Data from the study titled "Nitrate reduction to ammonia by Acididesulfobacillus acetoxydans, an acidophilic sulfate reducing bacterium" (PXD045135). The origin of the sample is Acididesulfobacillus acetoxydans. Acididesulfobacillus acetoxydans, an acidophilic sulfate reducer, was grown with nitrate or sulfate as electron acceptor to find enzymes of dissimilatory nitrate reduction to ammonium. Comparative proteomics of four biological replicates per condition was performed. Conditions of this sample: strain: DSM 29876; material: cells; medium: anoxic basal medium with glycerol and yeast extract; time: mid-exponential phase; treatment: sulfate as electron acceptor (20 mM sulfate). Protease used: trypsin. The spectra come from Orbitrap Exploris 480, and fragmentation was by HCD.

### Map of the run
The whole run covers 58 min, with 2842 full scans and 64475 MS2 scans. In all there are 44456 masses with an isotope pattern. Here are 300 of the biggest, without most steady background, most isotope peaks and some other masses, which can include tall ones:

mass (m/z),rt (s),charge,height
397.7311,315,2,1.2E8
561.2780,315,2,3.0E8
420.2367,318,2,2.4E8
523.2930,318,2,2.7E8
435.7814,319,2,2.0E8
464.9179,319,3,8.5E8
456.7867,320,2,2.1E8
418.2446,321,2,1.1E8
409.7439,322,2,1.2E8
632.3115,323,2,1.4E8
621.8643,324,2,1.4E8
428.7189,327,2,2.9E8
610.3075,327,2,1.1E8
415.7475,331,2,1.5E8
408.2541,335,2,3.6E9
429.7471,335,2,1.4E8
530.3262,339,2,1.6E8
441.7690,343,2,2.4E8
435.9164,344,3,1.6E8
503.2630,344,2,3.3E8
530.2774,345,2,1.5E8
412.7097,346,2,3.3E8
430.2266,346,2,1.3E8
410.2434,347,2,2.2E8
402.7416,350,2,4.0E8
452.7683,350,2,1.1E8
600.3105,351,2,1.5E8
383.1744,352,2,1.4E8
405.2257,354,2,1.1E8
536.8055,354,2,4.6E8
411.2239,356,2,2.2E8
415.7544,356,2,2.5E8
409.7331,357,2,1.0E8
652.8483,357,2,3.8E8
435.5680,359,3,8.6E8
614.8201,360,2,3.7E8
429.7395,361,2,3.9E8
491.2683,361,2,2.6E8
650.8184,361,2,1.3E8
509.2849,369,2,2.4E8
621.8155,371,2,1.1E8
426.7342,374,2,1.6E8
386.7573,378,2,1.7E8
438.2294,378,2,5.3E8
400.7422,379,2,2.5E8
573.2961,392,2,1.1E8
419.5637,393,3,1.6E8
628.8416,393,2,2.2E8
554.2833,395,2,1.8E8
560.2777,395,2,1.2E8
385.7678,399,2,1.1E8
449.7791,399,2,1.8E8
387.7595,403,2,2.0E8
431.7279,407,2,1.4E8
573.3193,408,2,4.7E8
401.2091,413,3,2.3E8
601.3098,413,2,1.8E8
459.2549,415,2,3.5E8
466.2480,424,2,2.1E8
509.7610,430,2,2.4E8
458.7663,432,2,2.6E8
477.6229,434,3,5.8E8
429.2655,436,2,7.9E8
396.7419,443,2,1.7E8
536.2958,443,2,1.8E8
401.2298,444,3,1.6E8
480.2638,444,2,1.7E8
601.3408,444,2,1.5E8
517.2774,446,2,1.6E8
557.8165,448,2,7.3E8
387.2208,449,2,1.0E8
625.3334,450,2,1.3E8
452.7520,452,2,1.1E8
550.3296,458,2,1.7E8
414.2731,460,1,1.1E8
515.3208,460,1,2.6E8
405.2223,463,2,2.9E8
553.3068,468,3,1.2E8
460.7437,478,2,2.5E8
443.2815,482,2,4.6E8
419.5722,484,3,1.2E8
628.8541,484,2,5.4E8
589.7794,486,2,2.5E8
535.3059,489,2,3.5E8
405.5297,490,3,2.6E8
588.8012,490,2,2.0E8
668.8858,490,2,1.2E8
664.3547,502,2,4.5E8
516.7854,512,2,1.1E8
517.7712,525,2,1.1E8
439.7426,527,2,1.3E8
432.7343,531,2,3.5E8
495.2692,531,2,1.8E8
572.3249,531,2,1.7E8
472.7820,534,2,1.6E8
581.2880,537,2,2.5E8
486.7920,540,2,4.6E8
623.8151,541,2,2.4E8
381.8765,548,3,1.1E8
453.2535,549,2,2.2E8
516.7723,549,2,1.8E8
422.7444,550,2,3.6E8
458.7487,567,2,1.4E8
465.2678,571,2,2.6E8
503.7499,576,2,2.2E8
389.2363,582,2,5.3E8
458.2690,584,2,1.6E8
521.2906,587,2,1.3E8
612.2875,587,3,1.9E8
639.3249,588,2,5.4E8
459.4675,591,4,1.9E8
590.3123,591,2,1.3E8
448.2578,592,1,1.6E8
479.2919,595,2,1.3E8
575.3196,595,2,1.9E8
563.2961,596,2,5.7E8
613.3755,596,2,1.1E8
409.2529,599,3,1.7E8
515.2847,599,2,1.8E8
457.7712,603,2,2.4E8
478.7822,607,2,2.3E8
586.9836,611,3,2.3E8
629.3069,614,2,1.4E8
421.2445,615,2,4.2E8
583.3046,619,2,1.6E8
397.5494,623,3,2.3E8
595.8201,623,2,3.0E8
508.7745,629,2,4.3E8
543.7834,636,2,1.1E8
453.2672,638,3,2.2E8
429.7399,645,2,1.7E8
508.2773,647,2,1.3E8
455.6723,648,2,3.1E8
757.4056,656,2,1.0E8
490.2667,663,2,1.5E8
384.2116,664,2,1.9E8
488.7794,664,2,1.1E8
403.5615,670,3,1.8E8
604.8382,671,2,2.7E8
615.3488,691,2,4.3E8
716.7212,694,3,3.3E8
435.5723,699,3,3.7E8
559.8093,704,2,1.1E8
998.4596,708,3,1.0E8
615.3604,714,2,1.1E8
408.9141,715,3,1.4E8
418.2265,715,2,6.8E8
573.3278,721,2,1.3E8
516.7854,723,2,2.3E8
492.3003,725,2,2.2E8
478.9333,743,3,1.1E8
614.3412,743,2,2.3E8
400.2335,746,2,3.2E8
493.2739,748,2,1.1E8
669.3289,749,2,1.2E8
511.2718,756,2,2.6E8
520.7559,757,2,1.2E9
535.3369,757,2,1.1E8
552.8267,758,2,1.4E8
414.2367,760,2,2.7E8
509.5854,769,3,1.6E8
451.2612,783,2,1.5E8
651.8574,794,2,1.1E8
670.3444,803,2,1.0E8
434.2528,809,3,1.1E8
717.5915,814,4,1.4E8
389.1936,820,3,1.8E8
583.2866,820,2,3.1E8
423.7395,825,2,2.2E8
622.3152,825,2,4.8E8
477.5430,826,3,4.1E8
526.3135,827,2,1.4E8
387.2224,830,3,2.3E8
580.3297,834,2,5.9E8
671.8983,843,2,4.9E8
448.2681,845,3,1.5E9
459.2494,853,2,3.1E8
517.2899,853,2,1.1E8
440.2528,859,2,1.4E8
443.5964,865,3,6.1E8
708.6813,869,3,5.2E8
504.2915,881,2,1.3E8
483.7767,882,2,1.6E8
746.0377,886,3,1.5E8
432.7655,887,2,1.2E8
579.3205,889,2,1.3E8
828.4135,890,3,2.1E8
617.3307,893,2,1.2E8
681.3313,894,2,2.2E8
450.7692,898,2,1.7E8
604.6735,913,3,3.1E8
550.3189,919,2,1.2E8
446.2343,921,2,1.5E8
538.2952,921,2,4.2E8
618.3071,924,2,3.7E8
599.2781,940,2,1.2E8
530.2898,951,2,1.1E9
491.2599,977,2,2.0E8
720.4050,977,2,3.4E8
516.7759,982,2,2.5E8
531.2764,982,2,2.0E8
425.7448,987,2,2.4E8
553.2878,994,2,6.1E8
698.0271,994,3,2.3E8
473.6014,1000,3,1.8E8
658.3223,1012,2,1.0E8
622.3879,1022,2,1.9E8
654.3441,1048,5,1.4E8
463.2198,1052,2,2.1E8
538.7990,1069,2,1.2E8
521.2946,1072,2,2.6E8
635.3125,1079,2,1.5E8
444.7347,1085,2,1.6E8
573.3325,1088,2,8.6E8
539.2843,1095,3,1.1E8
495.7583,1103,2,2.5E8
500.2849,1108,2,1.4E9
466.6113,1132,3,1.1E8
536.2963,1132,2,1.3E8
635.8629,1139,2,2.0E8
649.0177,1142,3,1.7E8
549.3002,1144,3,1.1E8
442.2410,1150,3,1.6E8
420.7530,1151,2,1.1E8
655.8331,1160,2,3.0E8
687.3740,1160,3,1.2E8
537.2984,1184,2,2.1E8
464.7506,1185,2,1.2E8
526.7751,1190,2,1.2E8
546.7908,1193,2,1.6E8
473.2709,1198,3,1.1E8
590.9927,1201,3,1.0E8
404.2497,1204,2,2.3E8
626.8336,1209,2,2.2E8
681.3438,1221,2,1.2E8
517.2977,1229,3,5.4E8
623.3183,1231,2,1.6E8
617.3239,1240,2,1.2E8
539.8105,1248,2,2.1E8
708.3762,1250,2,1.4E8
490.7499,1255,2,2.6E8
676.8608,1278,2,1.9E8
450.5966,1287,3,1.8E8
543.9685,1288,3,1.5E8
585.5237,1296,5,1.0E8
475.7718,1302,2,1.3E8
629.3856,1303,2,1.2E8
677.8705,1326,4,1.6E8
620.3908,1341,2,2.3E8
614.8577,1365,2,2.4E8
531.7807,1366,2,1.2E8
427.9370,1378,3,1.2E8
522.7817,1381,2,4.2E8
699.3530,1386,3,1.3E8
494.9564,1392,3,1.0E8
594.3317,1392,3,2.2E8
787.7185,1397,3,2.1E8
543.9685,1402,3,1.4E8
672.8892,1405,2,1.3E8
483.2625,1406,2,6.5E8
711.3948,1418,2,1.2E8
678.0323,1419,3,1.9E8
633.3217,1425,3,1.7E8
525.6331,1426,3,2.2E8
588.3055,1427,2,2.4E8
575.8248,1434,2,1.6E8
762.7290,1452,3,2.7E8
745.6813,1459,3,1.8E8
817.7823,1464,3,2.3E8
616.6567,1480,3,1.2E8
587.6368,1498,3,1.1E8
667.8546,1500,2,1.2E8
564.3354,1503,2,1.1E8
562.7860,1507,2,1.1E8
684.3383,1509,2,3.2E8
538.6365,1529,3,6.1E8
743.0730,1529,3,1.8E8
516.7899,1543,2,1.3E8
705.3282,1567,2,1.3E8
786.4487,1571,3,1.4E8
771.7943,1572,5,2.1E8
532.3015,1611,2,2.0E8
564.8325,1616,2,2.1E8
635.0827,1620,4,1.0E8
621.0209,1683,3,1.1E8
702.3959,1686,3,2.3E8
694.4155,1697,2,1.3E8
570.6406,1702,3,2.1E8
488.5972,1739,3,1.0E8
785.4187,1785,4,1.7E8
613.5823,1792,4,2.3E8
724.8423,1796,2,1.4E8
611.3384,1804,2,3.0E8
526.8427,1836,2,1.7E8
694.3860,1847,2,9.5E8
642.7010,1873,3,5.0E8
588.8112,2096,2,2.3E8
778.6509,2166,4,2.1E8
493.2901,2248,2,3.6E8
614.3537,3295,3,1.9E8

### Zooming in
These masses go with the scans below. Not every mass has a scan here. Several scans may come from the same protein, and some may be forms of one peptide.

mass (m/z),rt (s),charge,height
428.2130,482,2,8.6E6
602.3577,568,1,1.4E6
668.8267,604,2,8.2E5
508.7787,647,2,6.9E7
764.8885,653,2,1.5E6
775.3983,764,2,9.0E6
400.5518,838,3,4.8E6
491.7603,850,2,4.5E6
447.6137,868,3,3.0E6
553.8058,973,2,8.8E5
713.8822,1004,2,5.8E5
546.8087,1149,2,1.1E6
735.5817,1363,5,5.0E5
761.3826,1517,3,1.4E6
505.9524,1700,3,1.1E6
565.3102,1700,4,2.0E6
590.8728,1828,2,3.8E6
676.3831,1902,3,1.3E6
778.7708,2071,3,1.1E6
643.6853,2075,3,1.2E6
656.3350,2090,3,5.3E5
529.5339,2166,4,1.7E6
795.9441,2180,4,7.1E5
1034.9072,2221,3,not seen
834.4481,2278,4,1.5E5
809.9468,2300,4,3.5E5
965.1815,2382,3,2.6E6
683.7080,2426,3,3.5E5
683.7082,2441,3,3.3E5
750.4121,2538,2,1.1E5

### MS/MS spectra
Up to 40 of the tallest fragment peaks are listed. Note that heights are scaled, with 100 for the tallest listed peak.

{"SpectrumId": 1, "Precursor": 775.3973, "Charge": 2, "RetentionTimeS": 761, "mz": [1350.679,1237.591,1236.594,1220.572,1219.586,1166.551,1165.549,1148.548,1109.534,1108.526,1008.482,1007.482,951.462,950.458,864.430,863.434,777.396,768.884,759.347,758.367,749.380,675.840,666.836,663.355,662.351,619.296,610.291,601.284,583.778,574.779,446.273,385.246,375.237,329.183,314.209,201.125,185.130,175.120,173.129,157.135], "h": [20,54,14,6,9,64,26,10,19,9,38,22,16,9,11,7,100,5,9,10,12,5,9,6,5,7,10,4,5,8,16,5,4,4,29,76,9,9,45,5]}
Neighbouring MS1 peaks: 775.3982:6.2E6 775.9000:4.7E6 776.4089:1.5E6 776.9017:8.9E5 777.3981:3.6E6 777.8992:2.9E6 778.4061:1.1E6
Proposed peptides:
1) TVIAGTGSNSTDASIR (99%)
Source protein: 4-hydroxy-tetrahydrodipicolinate synthase (dapA, A0A8S0X6H2)
Labelled peaks:
  201.13 b2
  173.13 a2
  314.21 b3
  1165.55 y12
  1007.48 y10
  446.27 y4
  1236.59 y13
  749.38 y7
  610.29 y13-17^2
  950.46 y9
  175.12 y1
  185.13 int. IA
  1108.53 y11
  863.43 y8
  662.35 y6
  157.14 int. IA-28
  385.25 b4
  375.24 y3

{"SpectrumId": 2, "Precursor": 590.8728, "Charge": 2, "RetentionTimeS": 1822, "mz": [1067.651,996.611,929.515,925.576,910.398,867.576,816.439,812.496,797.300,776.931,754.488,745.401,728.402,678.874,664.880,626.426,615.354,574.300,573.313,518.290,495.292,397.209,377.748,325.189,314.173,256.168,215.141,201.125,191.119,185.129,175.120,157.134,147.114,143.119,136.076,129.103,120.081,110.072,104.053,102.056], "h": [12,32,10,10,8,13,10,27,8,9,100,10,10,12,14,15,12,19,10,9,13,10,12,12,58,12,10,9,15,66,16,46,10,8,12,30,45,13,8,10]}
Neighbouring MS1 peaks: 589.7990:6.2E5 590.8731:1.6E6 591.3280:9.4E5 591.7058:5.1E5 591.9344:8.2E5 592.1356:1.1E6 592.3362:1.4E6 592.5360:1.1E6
Proposed peptides:
1) LAEIPNIVALK (99%)
Source protein: 4-hydroxy-tetrahydrodipicolinate synthase (dapA, A0A8S0X6H2)
Labelled peaks:
  754.49 y7
  185.13 b2
  314.17 b3
  157.13 a2
  996.61 y9
  129.10 y1-18
  867.58 y8
  495.29 int. PNIVA
  377.75 y7^2
  325.19 int. IPN
  1067.65 y10
  102.06 imm(E)
  147.11 y1
Probable second peptide in the scan: ALALGEPLGLVK (2+, m/z 590.87): b3 256.17, y6 626.43, y8 812.50, y9 925.58

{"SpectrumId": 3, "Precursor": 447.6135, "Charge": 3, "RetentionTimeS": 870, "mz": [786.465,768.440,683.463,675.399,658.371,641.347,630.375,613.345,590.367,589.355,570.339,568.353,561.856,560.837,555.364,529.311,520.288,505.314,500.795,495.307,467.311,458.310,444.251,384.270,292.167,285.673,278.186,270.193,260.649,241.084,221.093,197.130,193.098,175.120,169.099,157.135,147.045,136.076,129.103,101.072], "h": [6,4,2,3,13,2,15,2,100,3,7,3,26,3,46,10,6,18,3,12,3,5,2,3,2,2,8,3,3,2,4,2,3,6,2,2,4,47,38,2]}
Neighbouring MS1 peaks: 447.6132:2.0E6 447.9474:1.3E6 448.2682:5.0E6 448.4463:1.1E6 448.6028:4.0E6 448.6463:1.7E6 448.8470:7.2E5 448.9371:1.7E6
Proposed peptides:
1) RLPQYKPAVLR (99%)
Source protein: Glycosyltransferase subfamily 4-like, N-terminal domain protein (DEACI_0256, A0A8S0X2Z4)
Labelled peaks:
  136.08 imm(Y)
  555.36 y5
  630.38 a5
  658.37 b5
  495.31 b4
  278.19 y5^2
  175.12 y1
  786.47 b6
  458.31 y4
  467.31 a4
  270.19 b2
  683.46 y6
  101.07 imm(Q)
  641.35 b5-17

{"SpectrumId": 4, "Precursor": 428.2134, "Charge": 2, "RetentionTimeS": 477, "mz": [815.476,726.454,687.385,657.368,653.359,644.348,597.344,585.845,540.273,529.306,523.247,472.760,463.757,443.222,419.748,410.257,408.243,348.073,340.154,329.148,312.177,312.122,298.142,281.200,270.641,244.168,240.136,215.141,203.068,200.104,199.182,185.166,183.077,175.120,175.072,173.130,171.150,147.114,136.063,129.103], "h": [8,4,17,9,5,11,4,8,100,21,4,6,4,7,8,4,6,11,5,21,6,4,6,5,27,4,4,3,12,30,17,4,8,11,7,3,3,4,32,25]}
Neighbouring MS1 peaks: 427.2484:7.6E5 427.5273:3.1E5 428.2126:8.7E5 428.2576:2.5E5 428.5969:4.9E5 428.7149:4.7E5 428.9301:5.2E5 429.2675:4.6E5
Proposed peptides:
1) DSLPMHR (99%)
Source protein: 6-hydroxymethylpterin diphosphokinase MptE-like (DEACI_2056, A0A8S0WI92)
Labelled peaks:
  540.27 y4
  270.64 y4^2
  203.07 b2
  175.12 y1
  443.22 y3
  175.07 a2
  312.18 y2
  298.14 b3-18
  653.36 y5
  523.25 y4-17

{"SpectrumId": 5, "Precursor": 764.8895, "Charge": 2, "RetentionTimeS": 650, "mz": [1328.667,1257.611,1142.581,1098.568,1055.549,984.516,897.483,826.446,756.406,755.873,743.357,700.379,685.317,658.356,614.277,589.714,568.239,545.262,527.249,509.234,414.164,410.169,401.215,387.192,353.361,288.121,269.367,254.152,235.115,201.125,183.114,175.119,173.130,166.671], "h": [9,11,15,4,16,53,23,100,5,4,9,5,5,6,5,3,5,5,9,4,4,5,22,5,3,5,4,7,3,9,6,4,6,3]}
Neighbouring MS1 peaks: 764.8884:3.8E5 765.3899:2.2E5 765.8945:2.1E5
Proposed peptides:
1) VTADSASAPAGTVPER (99%)
Source protein: Transcriptional regulator PadR-like family (DEACI_0283, A0A8S0XUR5)
Labelled peaks:
  826.45 y8
  984.52 y10
  897.48 y9
  401.22 y3
  1055.55 y11
  1142.58 y12
  1257.61 y13
  527.25 b6-18
  1328.67 y14
  201.13 b2
  254.15 b3-18
  173.13 a2
  658.36 y6
  183.11 b2-18
  288.12 int. TAD
  387.19 b4
  685.32 b8-18
  614.28 b7-18
  545.26 b6
  175.12 y1
  755.87 precursor-18^2

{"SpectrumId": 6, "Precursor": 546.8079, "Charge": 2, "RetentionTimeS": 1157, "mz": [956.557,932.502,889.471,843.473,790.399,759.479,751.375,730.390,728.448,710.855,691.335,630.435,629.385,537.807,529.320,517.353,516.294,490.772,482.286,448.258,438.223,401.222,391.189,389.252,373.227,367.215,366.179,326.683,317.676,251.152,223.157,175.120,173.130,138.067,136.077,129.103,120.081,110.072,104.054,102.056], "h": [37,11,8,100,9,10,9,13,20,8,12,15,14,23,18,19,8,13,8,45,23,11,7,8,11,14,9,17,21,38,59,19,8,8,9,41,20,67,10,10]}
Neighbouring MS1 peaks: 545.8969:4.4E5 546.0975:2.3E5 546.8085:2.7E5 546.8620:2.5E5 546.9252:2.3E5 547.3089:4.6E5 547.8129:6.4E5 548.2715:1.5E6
Proposed peptides:
1) EGFEIKTLR (99%)
Source protein: 6-hydroxymethylpterin diphosphokinase MptE-like (DEACI_2056, A0A8S0WI92)
Labelled peaks:
  537.81 precursor-18^2
  120.08 imm(F)
  175.12 y1
  517.35 y4
  630.44 y5
  759.48 y6
  102.06 a1
  482.29 y8^2
  389.25 y3

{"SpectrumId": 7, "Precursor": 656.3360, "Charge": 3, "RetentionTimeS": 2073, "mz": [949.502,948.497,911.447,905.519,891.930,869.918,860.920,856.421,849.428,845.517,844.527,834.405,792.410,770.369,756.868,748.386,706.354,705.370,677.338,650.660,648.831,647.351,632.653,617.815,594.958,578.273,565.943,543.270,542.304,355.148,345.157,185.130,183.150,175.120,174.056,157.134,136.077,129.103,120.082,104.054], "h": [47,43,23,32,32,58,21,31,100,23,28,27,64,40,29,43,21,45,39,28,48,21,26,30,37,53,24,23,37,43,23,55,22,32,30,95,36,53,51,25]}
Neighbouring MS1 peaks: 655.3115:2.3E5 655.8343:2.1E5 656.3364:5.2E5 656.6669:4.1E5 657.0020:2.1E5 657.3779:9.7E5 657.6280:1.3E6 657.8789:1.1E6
Proposed peptides:
1) ALAQATDLPVMLYNVPGR with a potassium ion in place of a proton (+37.956 Da) (unlocalised) (40%)
Source protein: 4-hydroxy-tetrahydrodipicolinate synthase (dapA, A0A8S0X6H2), if the peptide is right
Labelled peaks:
  157.13 a2
  185.13 b2
  949.50 y8
  705.37 y6
  948.50 y17^2
  542.30 y5
  594.96 y16^3
  136.08 imm(Y)
  891.93 y16^2
  175.12 y1
  856.42 y15^2
  756.87 y13^2
  650.66 precursor-17^3
  632.65 y17^3
  104.05 imm(M)
  706.35 y12^2

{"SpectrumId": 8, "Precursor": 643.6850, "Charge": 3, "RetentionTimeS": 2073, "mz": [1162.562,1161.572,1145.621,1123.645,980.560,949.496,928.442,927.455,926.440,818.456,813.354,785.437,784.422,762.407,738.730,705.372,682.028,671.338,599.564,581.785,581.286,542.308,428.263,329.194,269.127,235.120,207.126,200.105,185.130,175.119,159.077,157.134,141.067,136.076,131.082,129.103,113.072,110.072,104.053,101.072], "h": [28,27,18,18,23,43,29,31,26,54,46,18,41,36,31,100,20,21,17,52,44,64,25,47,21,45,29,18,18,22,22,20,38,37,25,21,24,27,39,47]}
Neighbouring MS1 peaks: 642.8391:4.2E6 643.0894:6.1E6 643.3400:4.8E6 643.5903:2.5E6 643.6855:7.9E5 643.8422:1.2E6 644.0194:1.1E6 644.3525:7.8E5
Proposed peptides:
1) ALAQATDLPVMLYNVPGR (99%)
Source protein: 4-hydroxy-tetrahydrodipicolinate synthase (dapA, A0A8S0X6H2)
Labelled peaks:
  705.37 y6
  542.31 y5
  818.46 y7
  329.19 y3
  101.07 imm(Q)
  949.50 y8
  784.42 b8
  104.05 imm(M)
  136.08 imm(Y)
  428.26 y4
  175.12 y1
  671.34 b7
  157.13 a2
  200.11 int. AQ
  185.13 b2
  1145.62 y10

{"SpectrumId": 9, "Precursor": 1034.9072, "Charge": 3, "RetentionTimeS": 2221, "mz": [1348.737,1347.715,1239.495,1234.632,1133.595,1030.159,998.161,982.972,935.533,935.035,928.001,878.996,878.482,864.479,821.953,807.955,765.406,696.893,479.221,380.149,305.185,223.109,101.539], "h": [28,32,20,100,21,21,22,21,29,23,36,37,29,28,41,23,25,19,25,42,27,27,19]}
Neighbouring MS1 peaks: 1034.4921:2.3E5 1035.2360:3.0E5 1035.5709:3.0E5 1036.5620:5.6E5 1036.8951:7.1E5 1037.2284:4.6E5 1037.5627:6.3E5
Proposed peptides:
1) SYEVLQREKPDALLILGDTNSALSAISAK (90%)
Source protein: UDP-N-acetylglucosamine 2-epimerase (DEACI_2087, A0A8S0X1H9)
Labelled peaks:
  1234.63 y13
  380.15 b3
  821.95 b14^2
  928.00 y19-18^2
  1347.72 y14
  935.53 b16^2 13C
  878.48 b15^2
  223.11 a2
  305.19 y3
  765.41 b13^2
  479.22 b4
  935.04 b16^2
  1133.60 b9

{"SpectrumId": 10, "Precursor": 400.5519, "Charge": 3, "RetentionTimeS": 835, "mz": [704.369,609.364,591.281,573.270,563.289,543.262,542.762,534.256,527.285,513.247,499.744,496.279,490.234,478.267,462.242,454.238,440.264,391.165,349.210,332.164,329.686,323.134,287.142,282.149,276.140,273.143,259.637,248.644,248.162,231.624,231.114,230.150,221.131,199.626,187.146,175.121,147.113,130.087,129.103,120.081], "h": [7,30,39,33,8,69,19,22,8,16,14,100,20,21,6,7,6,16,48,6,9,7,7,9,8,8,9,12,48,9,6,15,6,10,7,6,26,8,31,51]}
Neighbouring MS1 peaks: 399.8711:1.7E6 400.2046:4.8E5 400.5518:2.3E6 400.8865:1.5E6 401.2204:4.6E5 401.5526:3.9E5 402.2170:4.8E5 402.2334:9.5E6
Proposed peptides:
1) LPLVDATEGER (80%)
Source protein: 4-hydroxy-tetrahydrodipicolinate synthase (dapA, A0A8S0X6H2), if the peptide is right
Labelled peaks:
  591.28 y5
  573.27 y5-18
  609.36 b6
  490.23 y4
  175.12 y1

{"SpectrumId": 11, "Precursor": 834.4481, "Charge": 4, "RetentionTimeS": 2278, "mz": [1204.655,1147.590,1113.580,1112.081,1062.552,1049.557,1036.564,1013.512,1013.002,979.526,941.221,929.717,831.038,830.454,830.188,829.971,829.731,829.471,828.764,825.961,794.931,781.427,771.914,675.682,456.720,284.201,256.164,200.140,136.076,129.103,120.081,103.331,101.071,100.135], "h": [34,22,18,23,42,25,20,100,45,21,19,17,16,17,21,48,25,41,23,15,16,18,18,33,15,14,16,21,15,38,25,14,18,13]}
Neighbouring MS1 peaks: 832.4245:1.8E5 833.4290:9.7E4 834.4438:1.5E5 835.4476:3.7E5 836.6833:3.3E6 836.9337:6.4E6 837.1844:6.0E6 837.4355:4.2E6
Proposed peptides:
1) LAAETGVDGILAVVPYYNKPSQDGLFRHFR picked at isotope +1 (60%)
Source protein: 4-hydroxy-tetrahydrodipicolinate synthase (dapA, A0A8S0X6H2), if the peptide is right
Labelled peaks:
  1013.51 y16^2 13C
  1013.00 y16^2
  1062.55 y17^2
  675.68 y16^3
  120.08 imm(F)
  1112.08 y18^2
  1147.59 y19^2
  979.53 b19-17^2
  1036.56 b20^2
  101.07 imm(Q)
  256.16 b3
  136.08 imm(Y)

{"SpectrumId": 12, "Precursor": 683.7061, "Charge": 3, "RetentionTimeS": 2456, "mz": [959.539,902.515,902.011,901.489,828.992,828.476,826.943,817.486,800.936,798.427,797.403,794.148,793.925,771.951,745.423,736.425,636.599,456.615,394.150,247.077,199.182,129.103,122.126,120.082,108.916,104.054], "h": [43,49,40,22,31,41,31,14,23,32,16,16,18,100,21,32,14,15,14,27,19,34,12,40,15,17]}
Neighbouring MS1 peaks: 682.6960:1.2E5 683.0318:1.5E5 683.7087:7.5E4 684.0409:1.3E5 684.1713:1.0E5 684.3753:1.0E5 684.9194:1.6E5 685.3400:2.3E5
Proposed peptides:
1) MDFLAVNLEALERRFPK (90%)
Source protein: 6-hydroxymethylpterin diphosphokinase MptE-like (DEACI_2056, A0A8S0WI92)
Labelled peaks:
  771.95 y13^2
  902.52 y15^2 13C
  959.54 y16^2
  828.48 y14^2
  120.08 imm(F)
  902.01 y15^2
  129.10 y1-18
  736.43 y12^2
  247.08 b2
  104.05 imm(M)
  394.15 b3

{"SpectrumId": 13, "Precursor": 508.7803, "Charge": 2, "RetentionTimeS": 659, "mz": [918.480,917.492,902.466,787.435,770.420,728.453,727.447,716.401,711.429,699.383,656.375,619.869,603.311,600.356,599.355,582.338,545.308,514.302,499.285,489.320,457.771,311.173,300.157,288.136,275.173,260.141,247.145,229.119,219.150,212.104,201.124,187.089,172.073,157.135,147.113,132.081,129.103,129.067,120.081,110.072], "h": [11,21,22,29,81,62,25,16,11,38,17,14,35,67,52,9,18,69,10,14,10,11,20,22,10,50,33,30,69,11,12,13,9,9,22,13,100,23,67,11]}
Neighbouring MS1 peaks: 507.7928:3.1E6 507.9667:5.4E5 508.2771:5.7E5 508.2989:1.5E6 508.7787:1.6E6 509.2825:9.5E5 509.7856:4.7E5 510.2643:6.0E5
Proposed peptides:
1) VFAGQPNVGK (95%)
Source protein: Type III restriction enzyme, res subunit (DEACI_1511, A0A8S0W2P7)
Labelled peaks:
  129.10 y1-18
  770.42 y8
  514.30 y5
  219.15 a2
  120.08 imm(F)
  699.38 y7
  247.15 b2
  147.11 y1
  917.49 y9
  311.17 int. PNV
Probable second peptide in the scan: LDALAQEGAK (2+, m/z 508.28): b2 229.12, y3 275.17, b3 300.16, y6 603.31, y7 716.40, y8 787.44, y9 902.47

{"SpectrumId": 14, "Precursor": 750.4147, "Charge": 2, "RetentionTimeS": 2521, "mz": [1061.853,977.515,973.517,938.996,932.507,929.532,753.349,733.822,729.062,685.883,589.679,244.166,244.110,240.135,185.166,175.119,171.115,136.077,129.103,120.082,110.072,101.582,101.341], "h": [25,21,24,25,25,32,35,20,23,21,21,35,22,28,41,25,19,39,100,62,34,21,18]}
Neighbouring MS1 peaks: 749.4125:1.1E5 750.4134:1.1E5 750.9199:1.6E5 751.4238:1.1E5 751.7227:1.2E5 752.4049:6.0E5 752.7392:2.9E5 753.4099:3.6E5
Proposed peptides: unidentified

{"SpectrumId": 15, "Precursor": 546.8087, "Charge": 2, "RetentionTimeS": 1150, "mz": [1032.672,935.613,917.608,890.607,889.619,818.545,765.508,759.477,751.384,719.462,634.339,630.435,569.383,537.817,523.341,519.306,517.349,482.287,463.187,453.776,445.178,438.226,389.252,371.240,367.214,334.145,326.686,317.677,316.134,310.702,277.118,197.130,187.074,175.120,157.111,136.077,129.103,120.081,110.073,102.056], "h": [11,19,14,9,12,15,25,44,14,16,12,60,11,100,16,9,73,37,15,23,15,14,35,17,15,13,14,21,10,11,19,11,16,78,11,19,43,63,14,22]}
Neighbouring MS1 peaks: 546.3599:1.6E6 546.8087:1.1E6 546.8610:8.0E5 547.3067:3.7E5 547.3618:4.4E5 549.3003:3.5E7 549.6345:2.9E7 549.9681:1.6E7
Same precursor as scan 6 and at about the same time. Recurring here: that scan's y1, y3, y4, y5, y6 and y8^2.
Proposed peptides:
1) EGFEIKTLR (99%)
Source protein: 6-hydroxymethylpterin diphosphokinase MptE-like (DEACI_2056, A0A8S0WI92)
Labelled peaks:
  175.12 y1
  517.35 y4
  120.08 imm(F)
  630.44 y5
  759.48 y6
  482.29 y8^2
  389.25 y3
  453.78 y7^2
  102.06 a1
  277.12 int. FE
  371.24 y3-18
  187.07 b2
  445.18 b4-18
  463.19 b4
  334.15 b3
  157.11 y1-18
  316.13 b3-18
Probable second peptide in the scan: RGIPVPVVVR (2+, m/z 546.36): b5 523.34, y5 569.38, b7 719.46, y7 765.51, y9 935.61

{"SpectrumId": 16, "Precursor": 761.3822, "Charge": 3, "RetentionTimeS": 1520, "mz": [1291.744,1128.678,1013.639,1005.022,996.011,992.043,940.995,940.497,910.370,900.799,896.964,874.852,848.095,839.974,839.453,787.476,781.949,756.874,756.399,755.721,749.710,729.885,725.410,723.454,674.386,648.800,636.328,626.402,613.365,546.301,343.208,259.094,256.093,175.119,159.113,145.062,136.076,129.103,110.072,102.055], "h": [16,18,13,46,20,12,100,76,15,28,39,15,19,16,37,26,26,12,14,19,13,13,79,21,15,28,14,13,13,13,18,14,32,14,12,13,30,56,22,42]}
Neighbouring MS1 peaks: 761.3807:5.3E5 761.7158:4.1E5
Proposed peptides:
1) GSEESDDISAYDLILKNKER (99%)
Source protein: Type III restriction enzyme, res subunit (DEACI_1511, A0A8S0W2P7)
Labelled peaks:
  941.00 y16^2 13C
  725.41 y12^2
  940.50 y16^2
  1005.02 y17^2
  102.06 imm(E)
  896.96 y15^2
  839.45 y14^2
  256.09 b3-18
  136.08 imm(Y)
  787.48 y6
  781.95 y13^2
  996.01 y17-18^2
  1128.68 y9
  1291.74 y10
  674.39 y5
  175.12 y1
  259.09 int. EE
  1013.64 y8
  546.30 y4
  145.06 b2

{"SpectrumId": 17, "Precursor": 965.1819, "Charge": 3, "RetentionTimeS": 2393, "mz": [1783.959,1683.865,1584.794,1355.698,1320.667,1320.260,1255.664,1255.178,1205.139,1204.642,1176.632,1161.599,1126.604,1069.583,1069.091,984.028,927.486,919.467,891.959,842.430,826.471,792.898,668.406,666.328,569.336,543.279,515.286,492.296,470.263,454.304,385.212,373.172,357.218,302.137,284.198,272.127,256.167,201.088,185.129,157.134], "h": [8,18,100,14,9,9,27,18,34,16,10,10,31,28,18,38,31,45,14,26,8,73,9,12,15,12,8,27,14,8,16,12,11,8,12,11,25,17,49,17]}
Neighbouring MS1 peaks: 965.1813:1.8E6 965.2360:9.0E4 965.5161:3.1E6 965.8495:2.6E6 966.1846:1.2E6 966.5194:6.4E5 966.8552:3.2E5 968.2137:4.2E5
Proposed peptides:
1) LAAETGVDGILAVVPYYNKPSQDGLFR (99%)
Source protein: 4-hydroxy-tetrahydrodipicolinate synthase (dapA, A0A8S0X6H2)
Labelled peaks:
  1584.79 y13
  792.90 y13^2
  185.13 b2
  919.47 y8
  984.03 y17^2
  1205.14 y22^2 13C
  927.49 b10
  1126.60 y20^2
  492.30 y4
  842.43 y14^2
  256.17 b3
  1255.18 y23^2
  1069.09 y19^2
  1683.87 y14
  157.13 a2
  201.09 int. AE
  1204.64 y22^2
  385.21 b4
  891.96 y15^2
  373.17 int. AAET
  666.33 int. PYYNK
  543.28 b6
  284.20 int. GIL
  357.22 a4
  272.13 int. AAE
  1161.60 y10
  515.29 y9-18^2
  302.14 int. AET

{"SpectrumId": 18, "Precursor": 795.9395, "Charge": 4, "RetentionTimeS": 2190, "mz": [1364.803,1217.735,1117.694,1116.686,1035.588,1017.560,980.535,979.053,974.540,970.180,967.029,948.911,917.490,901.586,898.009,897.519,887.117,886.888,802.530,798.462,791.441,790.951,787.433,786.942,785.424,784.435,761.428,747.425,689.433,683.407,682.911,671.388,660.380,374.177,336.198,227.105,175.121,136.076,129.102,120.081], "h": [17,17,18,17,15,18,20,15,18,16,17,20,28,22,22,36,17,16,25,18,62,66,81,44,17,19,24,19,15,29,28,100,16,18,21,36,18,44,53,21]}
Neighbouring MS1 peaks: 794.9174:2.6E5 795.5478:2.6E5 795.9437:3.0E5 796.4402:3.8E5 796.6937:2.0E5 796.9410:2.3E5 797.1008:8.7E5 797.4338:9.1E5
Proposed peptides:
1) ALAQATDLPVMLYNVPGRTSANLLPATVQR (90%)
Source protein: 4-hydroxy-tetrahydrodipicolinate synthase (dapA, A0A8S0X6H2)
Labelled peaks:
  671.39 y6
  790.95 y15^2
  791.44 precursor-18^4
  136.08 imm(Y)
  897.52 y17^2
  336.20 y6^2
  980.54 b10
  784.44 b8
  175.12 y1
  1035.59 y19^2
  979.05 y18^2

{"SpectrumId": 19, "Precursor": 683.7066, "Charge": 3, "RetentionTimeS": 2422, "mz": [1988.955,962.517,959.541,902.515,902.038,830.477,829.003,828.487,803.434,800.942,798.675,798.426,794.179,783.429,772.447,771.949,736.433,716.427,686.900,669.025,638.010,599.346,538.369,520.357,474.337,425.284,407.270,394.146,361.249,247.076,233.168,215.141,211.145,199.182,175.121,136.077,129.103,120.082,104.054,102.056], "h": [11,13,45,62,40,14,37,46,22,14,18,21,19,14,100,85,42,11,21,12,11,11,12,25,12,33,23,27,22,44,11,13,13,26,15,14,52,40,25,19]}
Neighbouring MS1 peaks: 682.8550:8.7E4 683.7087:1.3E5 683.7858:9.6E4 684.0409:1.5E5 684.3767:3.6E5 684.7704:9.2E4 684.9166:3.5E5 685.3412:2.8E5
Same precursor as scan 12. The peaks in common include scan 12's b2, b3, y12^2, y13^2, y14^2 and y16^2.
Proposed peptides:
1) MDFLAVNLEALERRFPK (90%)
Source protein: 6-hydroxymethylpterin diphosphokinase MptE-like (DEACI_2056, A0A8S0WI92)
Labelled peaks:
  772.45 y13^2 13C
  771.95 y13^2
  129.10 y1-18
  828.49 y14^2
  959.54 y16^2
  247.08 b2
  736.43 y12^2
  902.04 y15^2
  120.08 imm(F)
  394.15 b3
  104.05 imm(M)
  686.90 y11^2
  102.06 imm(E)

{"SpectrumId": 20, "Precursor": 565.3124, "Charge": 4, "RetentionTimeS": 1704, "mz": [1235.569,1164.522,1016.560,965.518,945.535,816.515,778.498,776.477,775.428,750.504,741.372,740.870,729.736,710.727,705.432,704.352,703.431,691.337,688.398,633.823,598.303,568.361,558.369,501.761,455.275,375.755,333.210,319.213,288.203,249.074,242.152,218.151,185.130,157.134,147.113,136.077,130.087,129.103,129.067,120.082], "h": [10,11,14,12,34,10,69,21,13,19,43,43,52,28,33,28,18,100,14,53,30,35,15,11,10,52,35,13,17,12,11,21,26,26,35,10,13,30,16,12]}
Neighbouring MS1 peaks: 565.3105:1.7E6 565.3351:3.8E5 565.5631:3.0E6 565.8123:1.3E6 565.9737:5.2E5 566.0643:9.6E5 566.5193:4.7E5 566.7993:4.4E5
Proposed peptides:
1) AGGLRLPLVDATEGEREYLAK (99%)
Source protein: 4-hydroxy-tetrahydrodipicolinate synthase (dapA, A0A8S0X6H2)
Labelled peaks:
  691.34 y12^2
  778.50 b8
  633.82 y11^2
  729.74 y20^3
  741.37 y13^2 13C
  740.87 y13^2
  568.36 b6
  147.11 y1
  333.21 b7^2
  129.10 y1-18
  598.30 y10^2
  710.73 y19^3
  157.13 int. LA-28
  185.13 int. LA
  218.15 y2
  750.50 a8
  129.07 b2
  130.09 y1-17
  965.52 y8
  455.28 b5
  136.08 imm(Y)

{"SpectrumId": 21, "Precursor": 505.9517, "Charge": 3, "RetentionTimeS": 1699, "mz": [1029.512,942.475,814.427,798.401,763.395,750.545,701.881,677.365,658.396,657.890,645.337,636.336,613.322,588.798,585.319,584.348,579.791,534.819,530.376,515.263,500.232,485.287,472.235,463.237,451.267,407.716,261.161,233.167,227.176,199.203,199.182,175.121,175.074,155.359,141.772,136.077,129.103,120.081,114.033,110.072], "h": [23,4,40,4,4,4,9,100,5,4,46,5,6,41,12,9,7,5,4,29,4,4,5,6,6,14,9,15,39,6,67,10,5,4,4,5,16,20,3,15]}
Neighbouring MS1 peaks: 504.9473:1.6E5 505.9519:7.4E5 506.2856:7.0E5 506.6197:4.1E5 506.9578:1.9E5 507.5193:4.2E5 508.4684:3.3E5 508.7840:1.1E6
Proposed peptides:
1) LLLFSQHPEYLR (99%)
Source protein: 6-hydroxymethylpterin diphosphokinase MptE-like (DEACI_2056, A0A8S0WI92)
Labelled peaks:
  677.37 y5
  199.18 a2
  645.34 y10^2
  588.80 y9^2
  814.43 y6
  227.18 b2
  515.26 y8^2
  1029.51 y8
  120.08 imm(F)
  233.17 int. LF-28
  110.07 imm(H)
  407.72 y6^2
  175.12 y1
  701.88 y11^2
  261.16 int. LF
  579.79 y9-18^2
  463.24 y7-17^2
  451.27 y3
  636.34 y10-18^2
  136.08 imm(Y)
  500.23 int. FSQH
  942.48 y7

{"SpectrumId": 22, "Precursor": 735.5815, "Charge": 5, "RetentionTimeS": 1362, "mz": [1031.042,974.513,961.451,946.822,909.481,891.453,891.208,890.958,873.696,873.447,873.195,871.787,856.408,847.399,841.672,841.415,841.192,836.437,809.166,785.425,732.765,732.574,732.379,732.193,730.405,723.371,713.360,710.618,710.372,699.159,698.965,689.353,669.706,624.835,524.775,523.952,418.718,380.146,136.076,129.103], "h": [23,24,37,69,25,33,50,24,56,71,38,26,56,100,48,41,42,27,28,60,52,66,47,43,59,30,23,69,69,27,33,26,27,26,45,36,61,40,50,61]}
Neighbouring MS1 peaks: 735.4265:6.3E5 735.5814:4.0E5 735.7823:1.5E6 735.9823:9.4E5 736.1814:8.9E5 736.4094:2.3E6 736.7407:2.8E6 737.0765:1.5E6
Proposed peptides: unknown

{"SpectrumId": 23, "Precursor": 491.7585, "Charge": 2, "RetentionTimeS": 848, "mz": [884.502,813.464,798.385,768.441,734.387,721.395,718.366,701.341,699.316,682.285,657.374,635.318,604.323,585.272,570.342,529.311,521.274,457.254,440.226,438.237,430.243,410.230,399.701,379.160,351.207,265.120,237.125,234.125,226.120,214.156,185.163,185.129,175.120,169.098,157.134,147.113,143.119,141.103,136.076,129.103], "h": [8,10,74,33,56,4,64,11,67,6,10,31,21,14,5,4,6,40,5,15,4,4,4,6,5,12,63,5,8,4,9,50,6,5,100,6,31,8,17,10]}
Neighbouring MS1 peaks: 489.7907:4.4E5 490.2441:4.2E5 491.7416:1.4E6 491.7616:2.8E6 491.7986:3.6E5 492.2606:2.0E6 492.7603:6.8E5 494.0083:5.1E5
Proposed peptides:
1) ALVNM[Oxidation]SGFK (99%)
Source protein: 4-hydroxy-tetrahydrodipicolinate synthase (dapA, A0A8S0X6H2)
Labelled peaks:
  157.13 a2
  798.39 y7
  699.32 y6
  734.39 y7-64
  185.13 b2
  635.32 y6-64
  438.24 y4
  585.27 y5
  129.10 y1-18
  682.29 y6-17
  521.27 y5-64
  147.11 y1
  351.21 y3
  399.70 y7^2
Probable second peptide in the scan: TYNFPQGR (2+, m/z 491.74): y1 175.12, b2 265.12, b3 379.16, y4 457.25, y5 604.32, y6 718.37

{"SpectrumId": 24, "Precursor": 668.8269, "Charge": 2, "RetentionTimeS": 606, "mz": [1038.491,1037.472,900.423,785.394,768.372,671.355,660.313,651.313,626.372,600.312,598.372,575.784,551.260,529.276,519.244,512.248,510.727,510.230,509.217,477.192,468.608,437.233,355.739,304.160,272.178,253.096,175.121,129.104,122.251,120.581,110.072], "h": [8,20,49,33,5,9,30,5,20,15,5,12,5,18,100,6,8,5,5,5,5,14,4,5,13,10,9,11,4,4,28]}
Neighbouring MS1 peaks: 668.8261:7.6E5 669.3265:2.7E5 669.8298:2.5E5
Proposed peptides:
1) WLHDNAAPQER (99%)
Source protein: 6-hydroxymethylpterin diphosphokinase MptE-like (DEACI_2056, A0A8S0WI92)
Labelled peaks:
  519.24 y9^2
  900.42 y8
  785.39 y7
  660.31 precursor-17^2
  110.07 imm(H)
  1037.47 y9
  529.28 y4
  600.31 y5
  437.23 b3
  272.18 a2
  575.78 y10^2
  253.10 int. HD
  175.12 y1
  671.36 y6
  510.73 y9-17^2
  512.25 y4-17
  510.23 y9-18^2
  768.37 y7-17
  304.16 y2

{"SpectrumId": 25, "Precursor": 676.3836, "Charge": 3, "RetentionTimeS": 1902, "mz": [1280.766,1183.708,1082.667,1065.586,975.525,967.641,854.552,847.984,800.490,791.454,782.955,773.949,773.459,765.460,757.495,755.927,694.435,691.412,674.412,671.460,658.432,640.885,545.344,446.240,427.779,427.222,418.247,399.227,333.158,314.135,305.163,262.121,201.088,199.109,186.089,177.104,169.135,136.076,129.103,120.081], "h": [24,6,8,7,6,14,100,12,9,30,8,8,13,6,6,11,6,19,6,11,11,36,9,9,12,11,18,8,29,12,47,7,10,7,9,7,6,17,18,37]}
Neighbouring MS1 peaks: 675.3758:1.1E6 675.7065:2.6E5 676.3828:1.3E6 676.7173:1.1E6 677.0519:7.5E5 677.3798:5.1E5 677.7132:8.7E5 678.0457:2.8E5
Proposed peptides:
1) AGGFIAETPTDIPVILREK (99%)
Source protein: Succinate-CoA ligase (ADP-forming) (DEACI_2823, A0A8S0W4H0)
Labelled peaks:
  854.55 y7
  305.16 a4
  120.08 imm(F)
  640.89 y11^2
  791.45 y14^2
  333.16 b4
  1280.77 y11
  691.41 y12^2
  129.10 y1-18
  418.25 a5
  967.64 y8
  314.14 int. PTD
  427.78 y7^2
  847.98 y15^2
  755.93 y13^2
  658.43 y5
  427.22 int. PTDI
  201.09 int. AE
  186.09 b3
  446.24 b5
  545.34 y4
  1082.67 y9
  262.12 int. GGF
  199.11 int. TP
  757.50 y6
  1183.71 y10

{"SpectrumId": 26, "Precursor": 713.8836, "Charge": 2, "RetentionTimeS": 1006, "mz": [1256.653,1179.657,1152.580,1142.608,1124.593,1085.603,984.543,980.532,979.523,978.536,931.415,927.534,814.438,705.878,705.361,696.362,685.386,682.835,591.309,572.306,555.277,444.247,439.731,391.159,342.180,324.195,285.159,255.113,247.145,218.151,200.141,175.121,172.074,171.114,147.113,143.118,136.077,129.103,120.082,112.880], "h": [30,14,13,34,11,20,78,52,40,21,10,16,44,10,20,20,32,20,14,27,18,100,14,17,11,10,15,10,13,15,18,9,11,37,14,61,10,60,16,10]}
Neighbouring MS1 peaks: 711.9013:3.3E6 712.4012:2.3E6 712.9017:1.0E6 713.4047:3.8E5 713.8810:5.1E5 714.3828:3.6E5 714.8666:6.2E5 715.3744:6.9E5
Proposed peptides:
1) AVNGTGLEIQPEAK (99%)
Source protein: Transcriptional regulator PadR-like family (DEACI_0283, A0A8S0XUR5)
Labelled peaks:
  444.25 y4
  984.54 y9
  143.12 a2
  129.10 y1-18
  814.44 y7
  171.11 b2
  1142.61 y11
  685.39 y6
  1256.65 y12
  572.31 y5
  705.36 precursor-17^2
  1085.60 y10
  200.14 y2-18
  555.28 y5-17
  285.16 b3
  218.15 y2
  147.11 y1
  172.07 int. NG
  1124.59 y11-18
  342.18 b4

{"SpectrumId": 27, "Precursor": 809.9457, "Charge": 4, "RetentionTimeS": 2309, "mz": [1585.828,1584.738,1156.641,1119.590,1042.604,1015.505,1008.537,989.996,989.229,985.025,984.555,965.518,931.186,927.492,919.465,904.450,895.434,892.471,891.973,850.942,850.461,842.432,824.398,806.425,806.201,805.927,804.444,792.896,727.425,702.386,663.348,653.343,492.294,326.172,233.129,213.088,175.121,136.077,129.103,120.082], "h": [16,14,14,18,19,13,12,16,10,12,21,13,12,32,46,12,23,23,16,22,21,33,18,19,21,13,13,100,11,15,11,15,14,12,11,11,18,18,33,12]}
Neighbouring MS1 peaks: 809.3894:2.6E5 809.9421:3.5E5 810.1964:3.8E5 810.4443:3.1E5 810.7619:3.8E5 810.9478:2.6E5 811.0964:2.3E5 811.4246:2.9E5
Proposed peptides:
1) LTKLAAETGVDGILAVVPYYNKPSQDGLFR picked at isotope +1 (90%)
Source protein: 4-hydroxy-tetrahydrodipicolinate synthase (dapA, A0A8S0X6H2)
Labelled peaks:
  792.90 y13^2
  919.47 y8
  842.43 y14^2
  927.49 y16^2
  892.47 y15^2 13C
  984.56 b10
  175.12 y1
  136.08 imm(Y)
  891.97 y15^2
  492.29 y4
  1156.64 b12
  120.08 imm(F)
  727.43 b7

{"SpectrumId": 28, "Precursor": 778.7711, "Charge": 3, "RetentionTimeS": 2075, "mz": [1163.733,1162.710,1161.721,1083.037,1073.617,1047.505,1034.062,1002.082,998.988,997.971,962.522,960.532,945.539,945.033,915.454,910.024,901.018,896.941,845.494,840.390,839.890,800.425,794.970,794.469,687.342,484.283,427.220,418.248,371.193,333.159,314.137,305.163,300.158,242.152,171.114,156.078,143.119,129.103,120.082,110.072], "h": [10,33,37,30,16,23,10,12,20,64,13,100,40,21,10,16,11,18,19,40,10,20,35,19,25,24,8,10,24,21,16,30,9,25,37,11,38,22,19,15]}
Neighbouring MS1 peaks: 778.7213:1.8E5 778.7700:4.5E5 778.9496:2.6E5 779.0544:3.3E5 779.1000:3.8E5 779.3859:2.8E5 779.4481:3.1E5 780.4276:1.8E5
Relative to scan 25, the neutral mass is about 307.16 Da heavier. The peaks in common include scan 25's b4. Shifted by that mass, divided by the ion's charge: that scan's y7 to 1161.72 (y10 here), y11^2 to 794.47 (y14^2 here), y14^2 to 945.03 (y17^2 here).
Proposed peptides:
1) AGGFIAETPTDIPVILREKLGH (60%)
Source protein: Succinate-CoA ligase (ADP-forming) (DEACI_2823, A0A8S0W4H0), if the peptide is right
Labelled peaks:
  945.54 y17^2 13C
  1161.72 y10
  794.97 y14^2 13C
  305.16 a4
  945.03 y17^2
  333.16 b4
  120.08 imm(F)
  794.47 y14^2
  110.07 imm(H)
  156.08 y1
  418.25 y7-17^2
Probable second peptide in the scan: IAGELLPGVFQVSAR (2+, m/z 778.95): b3 242.15, b4 371.19, b5 484.28, y9 960.53, y10 1073.62

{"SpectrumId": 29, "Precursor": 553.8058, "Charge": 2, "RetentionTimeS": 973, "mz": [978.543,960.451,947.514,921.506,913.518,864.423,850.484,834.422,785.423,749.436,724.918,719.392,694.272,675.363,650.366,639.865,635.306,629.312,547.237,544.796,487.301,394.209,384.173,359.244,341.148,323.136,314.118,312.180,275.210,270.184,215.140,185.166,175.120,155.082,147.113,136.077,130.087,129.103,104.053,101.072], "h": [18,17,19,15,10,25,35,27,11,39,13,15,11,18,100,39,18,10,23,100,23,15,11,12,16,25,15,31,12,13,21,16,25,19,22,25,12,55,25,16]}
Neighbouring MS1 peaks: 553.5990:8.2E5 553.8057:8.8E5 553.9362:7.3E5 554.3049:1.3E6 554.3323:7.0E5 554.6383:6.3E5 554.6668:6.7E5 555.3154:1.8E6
Proposed peptides:
1) QGATVYQALR (99%)
Source protein: 6-hydroxymethylpterin diphosphokinase MptE-like (DEACI_2056, A0A8S0WI92)
Labelled peaks:
  544.80 precursor-18^2
  650.37 y5
  749.44 y6
  850.48 y7
  175.12 y1
  136.08 imm(Y)
  487.30 y4
  978.54 y9
  341.15 b4-17
  101.07 a1
  359.24 y3

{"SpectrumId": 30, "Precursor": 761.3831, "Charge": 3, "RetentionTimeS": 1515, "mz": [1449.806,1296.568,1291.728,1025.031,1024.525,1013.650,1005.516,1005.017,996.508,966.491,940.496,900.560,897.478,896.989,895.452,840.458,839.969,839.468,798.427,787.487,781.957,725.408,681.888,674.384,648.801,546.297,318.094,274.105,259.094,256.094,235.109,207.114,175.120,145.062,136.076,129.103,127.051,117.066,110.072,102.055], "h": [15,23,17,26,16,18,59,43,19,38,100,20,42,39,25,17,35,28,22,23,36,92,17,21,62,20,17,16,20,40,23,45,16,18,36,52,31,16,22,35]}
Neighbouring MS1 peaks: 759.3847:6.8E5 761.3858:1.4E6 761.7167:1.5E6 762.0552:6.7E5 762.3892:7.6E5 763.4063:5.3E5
Same precursor as scan 16 and at about the same time. Shared peaks include that scan's y6, y8, y10, y12^2, y13^2, y14^2, y16^2 and y17^2.
Proposed peptides:
1) GSEESDDISAYDLILKNKER (99%)
Source protein: Type III restriction enzyme, res subunit (DEACI_1511, A0A8S0W2P7)
Labelled peaks:
  940.50 y16^2
  725.41 y12^2
  1005.52 y17^2 13C
  207.11 int. AY-28
  1005.02 y17^2
  256.09 b3-18
  896.99 y15^2
  781.96 y13^2
  136.08 imm(Y)
  839.97 y14^2 13C
  102.06 imm(E)
  127.05 b2-18
  839.47 y14^2
  235.11 int. AY
  787.49 y6
  674.38 y5
  546.30 y4
  259.09 int. EE
  900.56 y7
  996.51 y17-17^2
  145.06 b2
  1013.65 y8
  318.09 int. SDD
  681.89 y11^2
  1291.73 y10
  274.11 b3
  117.07 a2
  175.12 y1
  1449.81 y12

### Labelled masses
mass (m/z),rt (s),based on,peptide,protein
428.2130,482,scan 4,DSLPMHR,6-hydroxymethylpterin diphosphokinase MptE-like (A0A8S0WI92)
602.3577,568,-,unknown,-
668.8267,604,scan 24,WLHDNAAPQER,6-hydroxymethylpterin diphosphokinase MptE-like (A0A8S0WI92)
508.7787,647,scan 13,VFAGQPNVGK,"Type III restriction enzyme, res subunit (A0A8S0W2P7)"
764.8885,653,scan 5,VTADSASAPAGTVPER,Transcriptional regulator PadR-like family (A0A8S0XUR5)
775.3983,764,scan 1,TVIAGTGSNSTDASIR,dapA
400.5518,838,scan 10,LPLVDATEGER (uncertain),"dapA, if the peptide is right"
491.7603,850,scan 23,ALVNM[Oxidation]SGFK,dapA
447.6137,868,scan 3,RLPQYKPAVLR,"Glycosyltransferase subfamily 4-like, N-terminal domain protein (A0A8S0X2Z4)"
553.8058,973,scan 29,QGATVYQALR,6-hydroxymethylpterin diphosphokinase MptE-like (A0A8S0WI92)
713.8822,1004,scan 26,AVNGTGLEIQPEAK,Transcriptional regulator PadR-like family (A0A8S0XUR5)
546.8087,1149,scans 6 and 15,EGFEIKTLR,6-hydroxymethylpterin diphosphokinase MptE-like (A0A8S0WI92)
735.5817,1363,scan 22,unknown,-
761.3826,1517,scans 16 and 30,GSEESDDISAYDLILKNKER,"Type III restriction enzyme, res subunit (A0A8S0W2P7)"
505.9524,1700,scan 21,LLLFSQHPEYLR,6-hydroxymethylpterin diphosphokinase MptE-like (A0A8S0WI92)
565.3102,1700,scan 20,AGGLRLPLVDATEGEREYLAK,dapA
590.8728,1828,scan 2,LAEIPNIVALK,dapA
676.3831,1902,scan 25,AGGFIAETPTDIPVILREK,Succinate-CoA ligase (ADP-forming) (A0A8S0W4H0)
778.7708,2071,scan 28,AGGFIAETPTDIPVILREKLGH (uncertain),"Succinate-CoA ligase (ADP-forming) (A0A8S0W4H0), if the peptide is right"
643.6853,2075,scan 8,ALAQATDLPVMLYNVPGR,dapA
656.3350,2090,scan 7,ALAQATDLPVMLYNVPGR with a potassium ion in place of a proton (+37.956 Da) (unlocalised) (only a guess),"dapA, if the peptide is right"
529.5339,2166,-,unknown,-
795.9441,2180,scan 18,ALAQATDLPVMLYNVPGRTSANLLPATVQR,dapA
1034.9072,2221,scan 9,SYEVLQREKPDALLILGDTNSALSAISAK,UDP-N-acetylglucosamine 2-epimerase (A0A8S0X1H9)
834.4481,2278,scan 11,LAAETGVDGILAVVPYYNKPSQDGLFRHFR picked at isotope +1 (uncertain),"dapA, if the peptide is right"
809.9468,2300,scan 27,LTKLAAETGVDGILAVVPYYNKPSQDGLFR picked at isotope +1,dapA
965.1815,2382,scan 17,LAAETGVDGILAVVPYYNKPSQDGLFR,dapA
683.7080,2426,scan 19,MDFLAVNLEALERRFPK,6-hydroxymethylpterin diphosphokinase MptE-like (A0A8S0WI92)
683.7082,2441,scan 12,MDFLAVNLEALERRFPK,6-hydroxymethylpterin diphosphokinase MptE-like (A0A8S0WI92)
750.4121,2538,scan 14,unknown,-

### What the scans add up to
- Scans 1, 2, 8, 17, 18, 20, 23 and 27: 8 peptides of 4-hydroxy-tetrahydrodipicolinate synthase (dapA, A0A8S0X6H2). These scans cover residues 76-121, 125-165 and 258-287 of its 295 residues. Scans 7, 10 and 11 may belong here too.
- Scans 4, 6, 12, 15, 19, 21, 24 and 29: 6 peptides of 6-hydroxymethylpterin diphosphokinase MptE-like (DEACI_2056, A0A8S0WI92). These scans cover residues 1-17, 38-47, 107-118, 431-441, 454-462 and 610-616 of its 656 residues.
- Scans 5 and 26: 2 peptides of Transcriptional regulator PadR-like family (DEACI_0283, A0A8S0XUR5). These scans cover residues 117-132 and 193-206 of its 207 residues.
- Scans 13, 16 and 30: 2 peptides of Type III restriction enzyme, res subunit (DEACI_1511, A0A8S0W2P7). These scans cover residues 21-30 and 527-546 of its 1048 residues.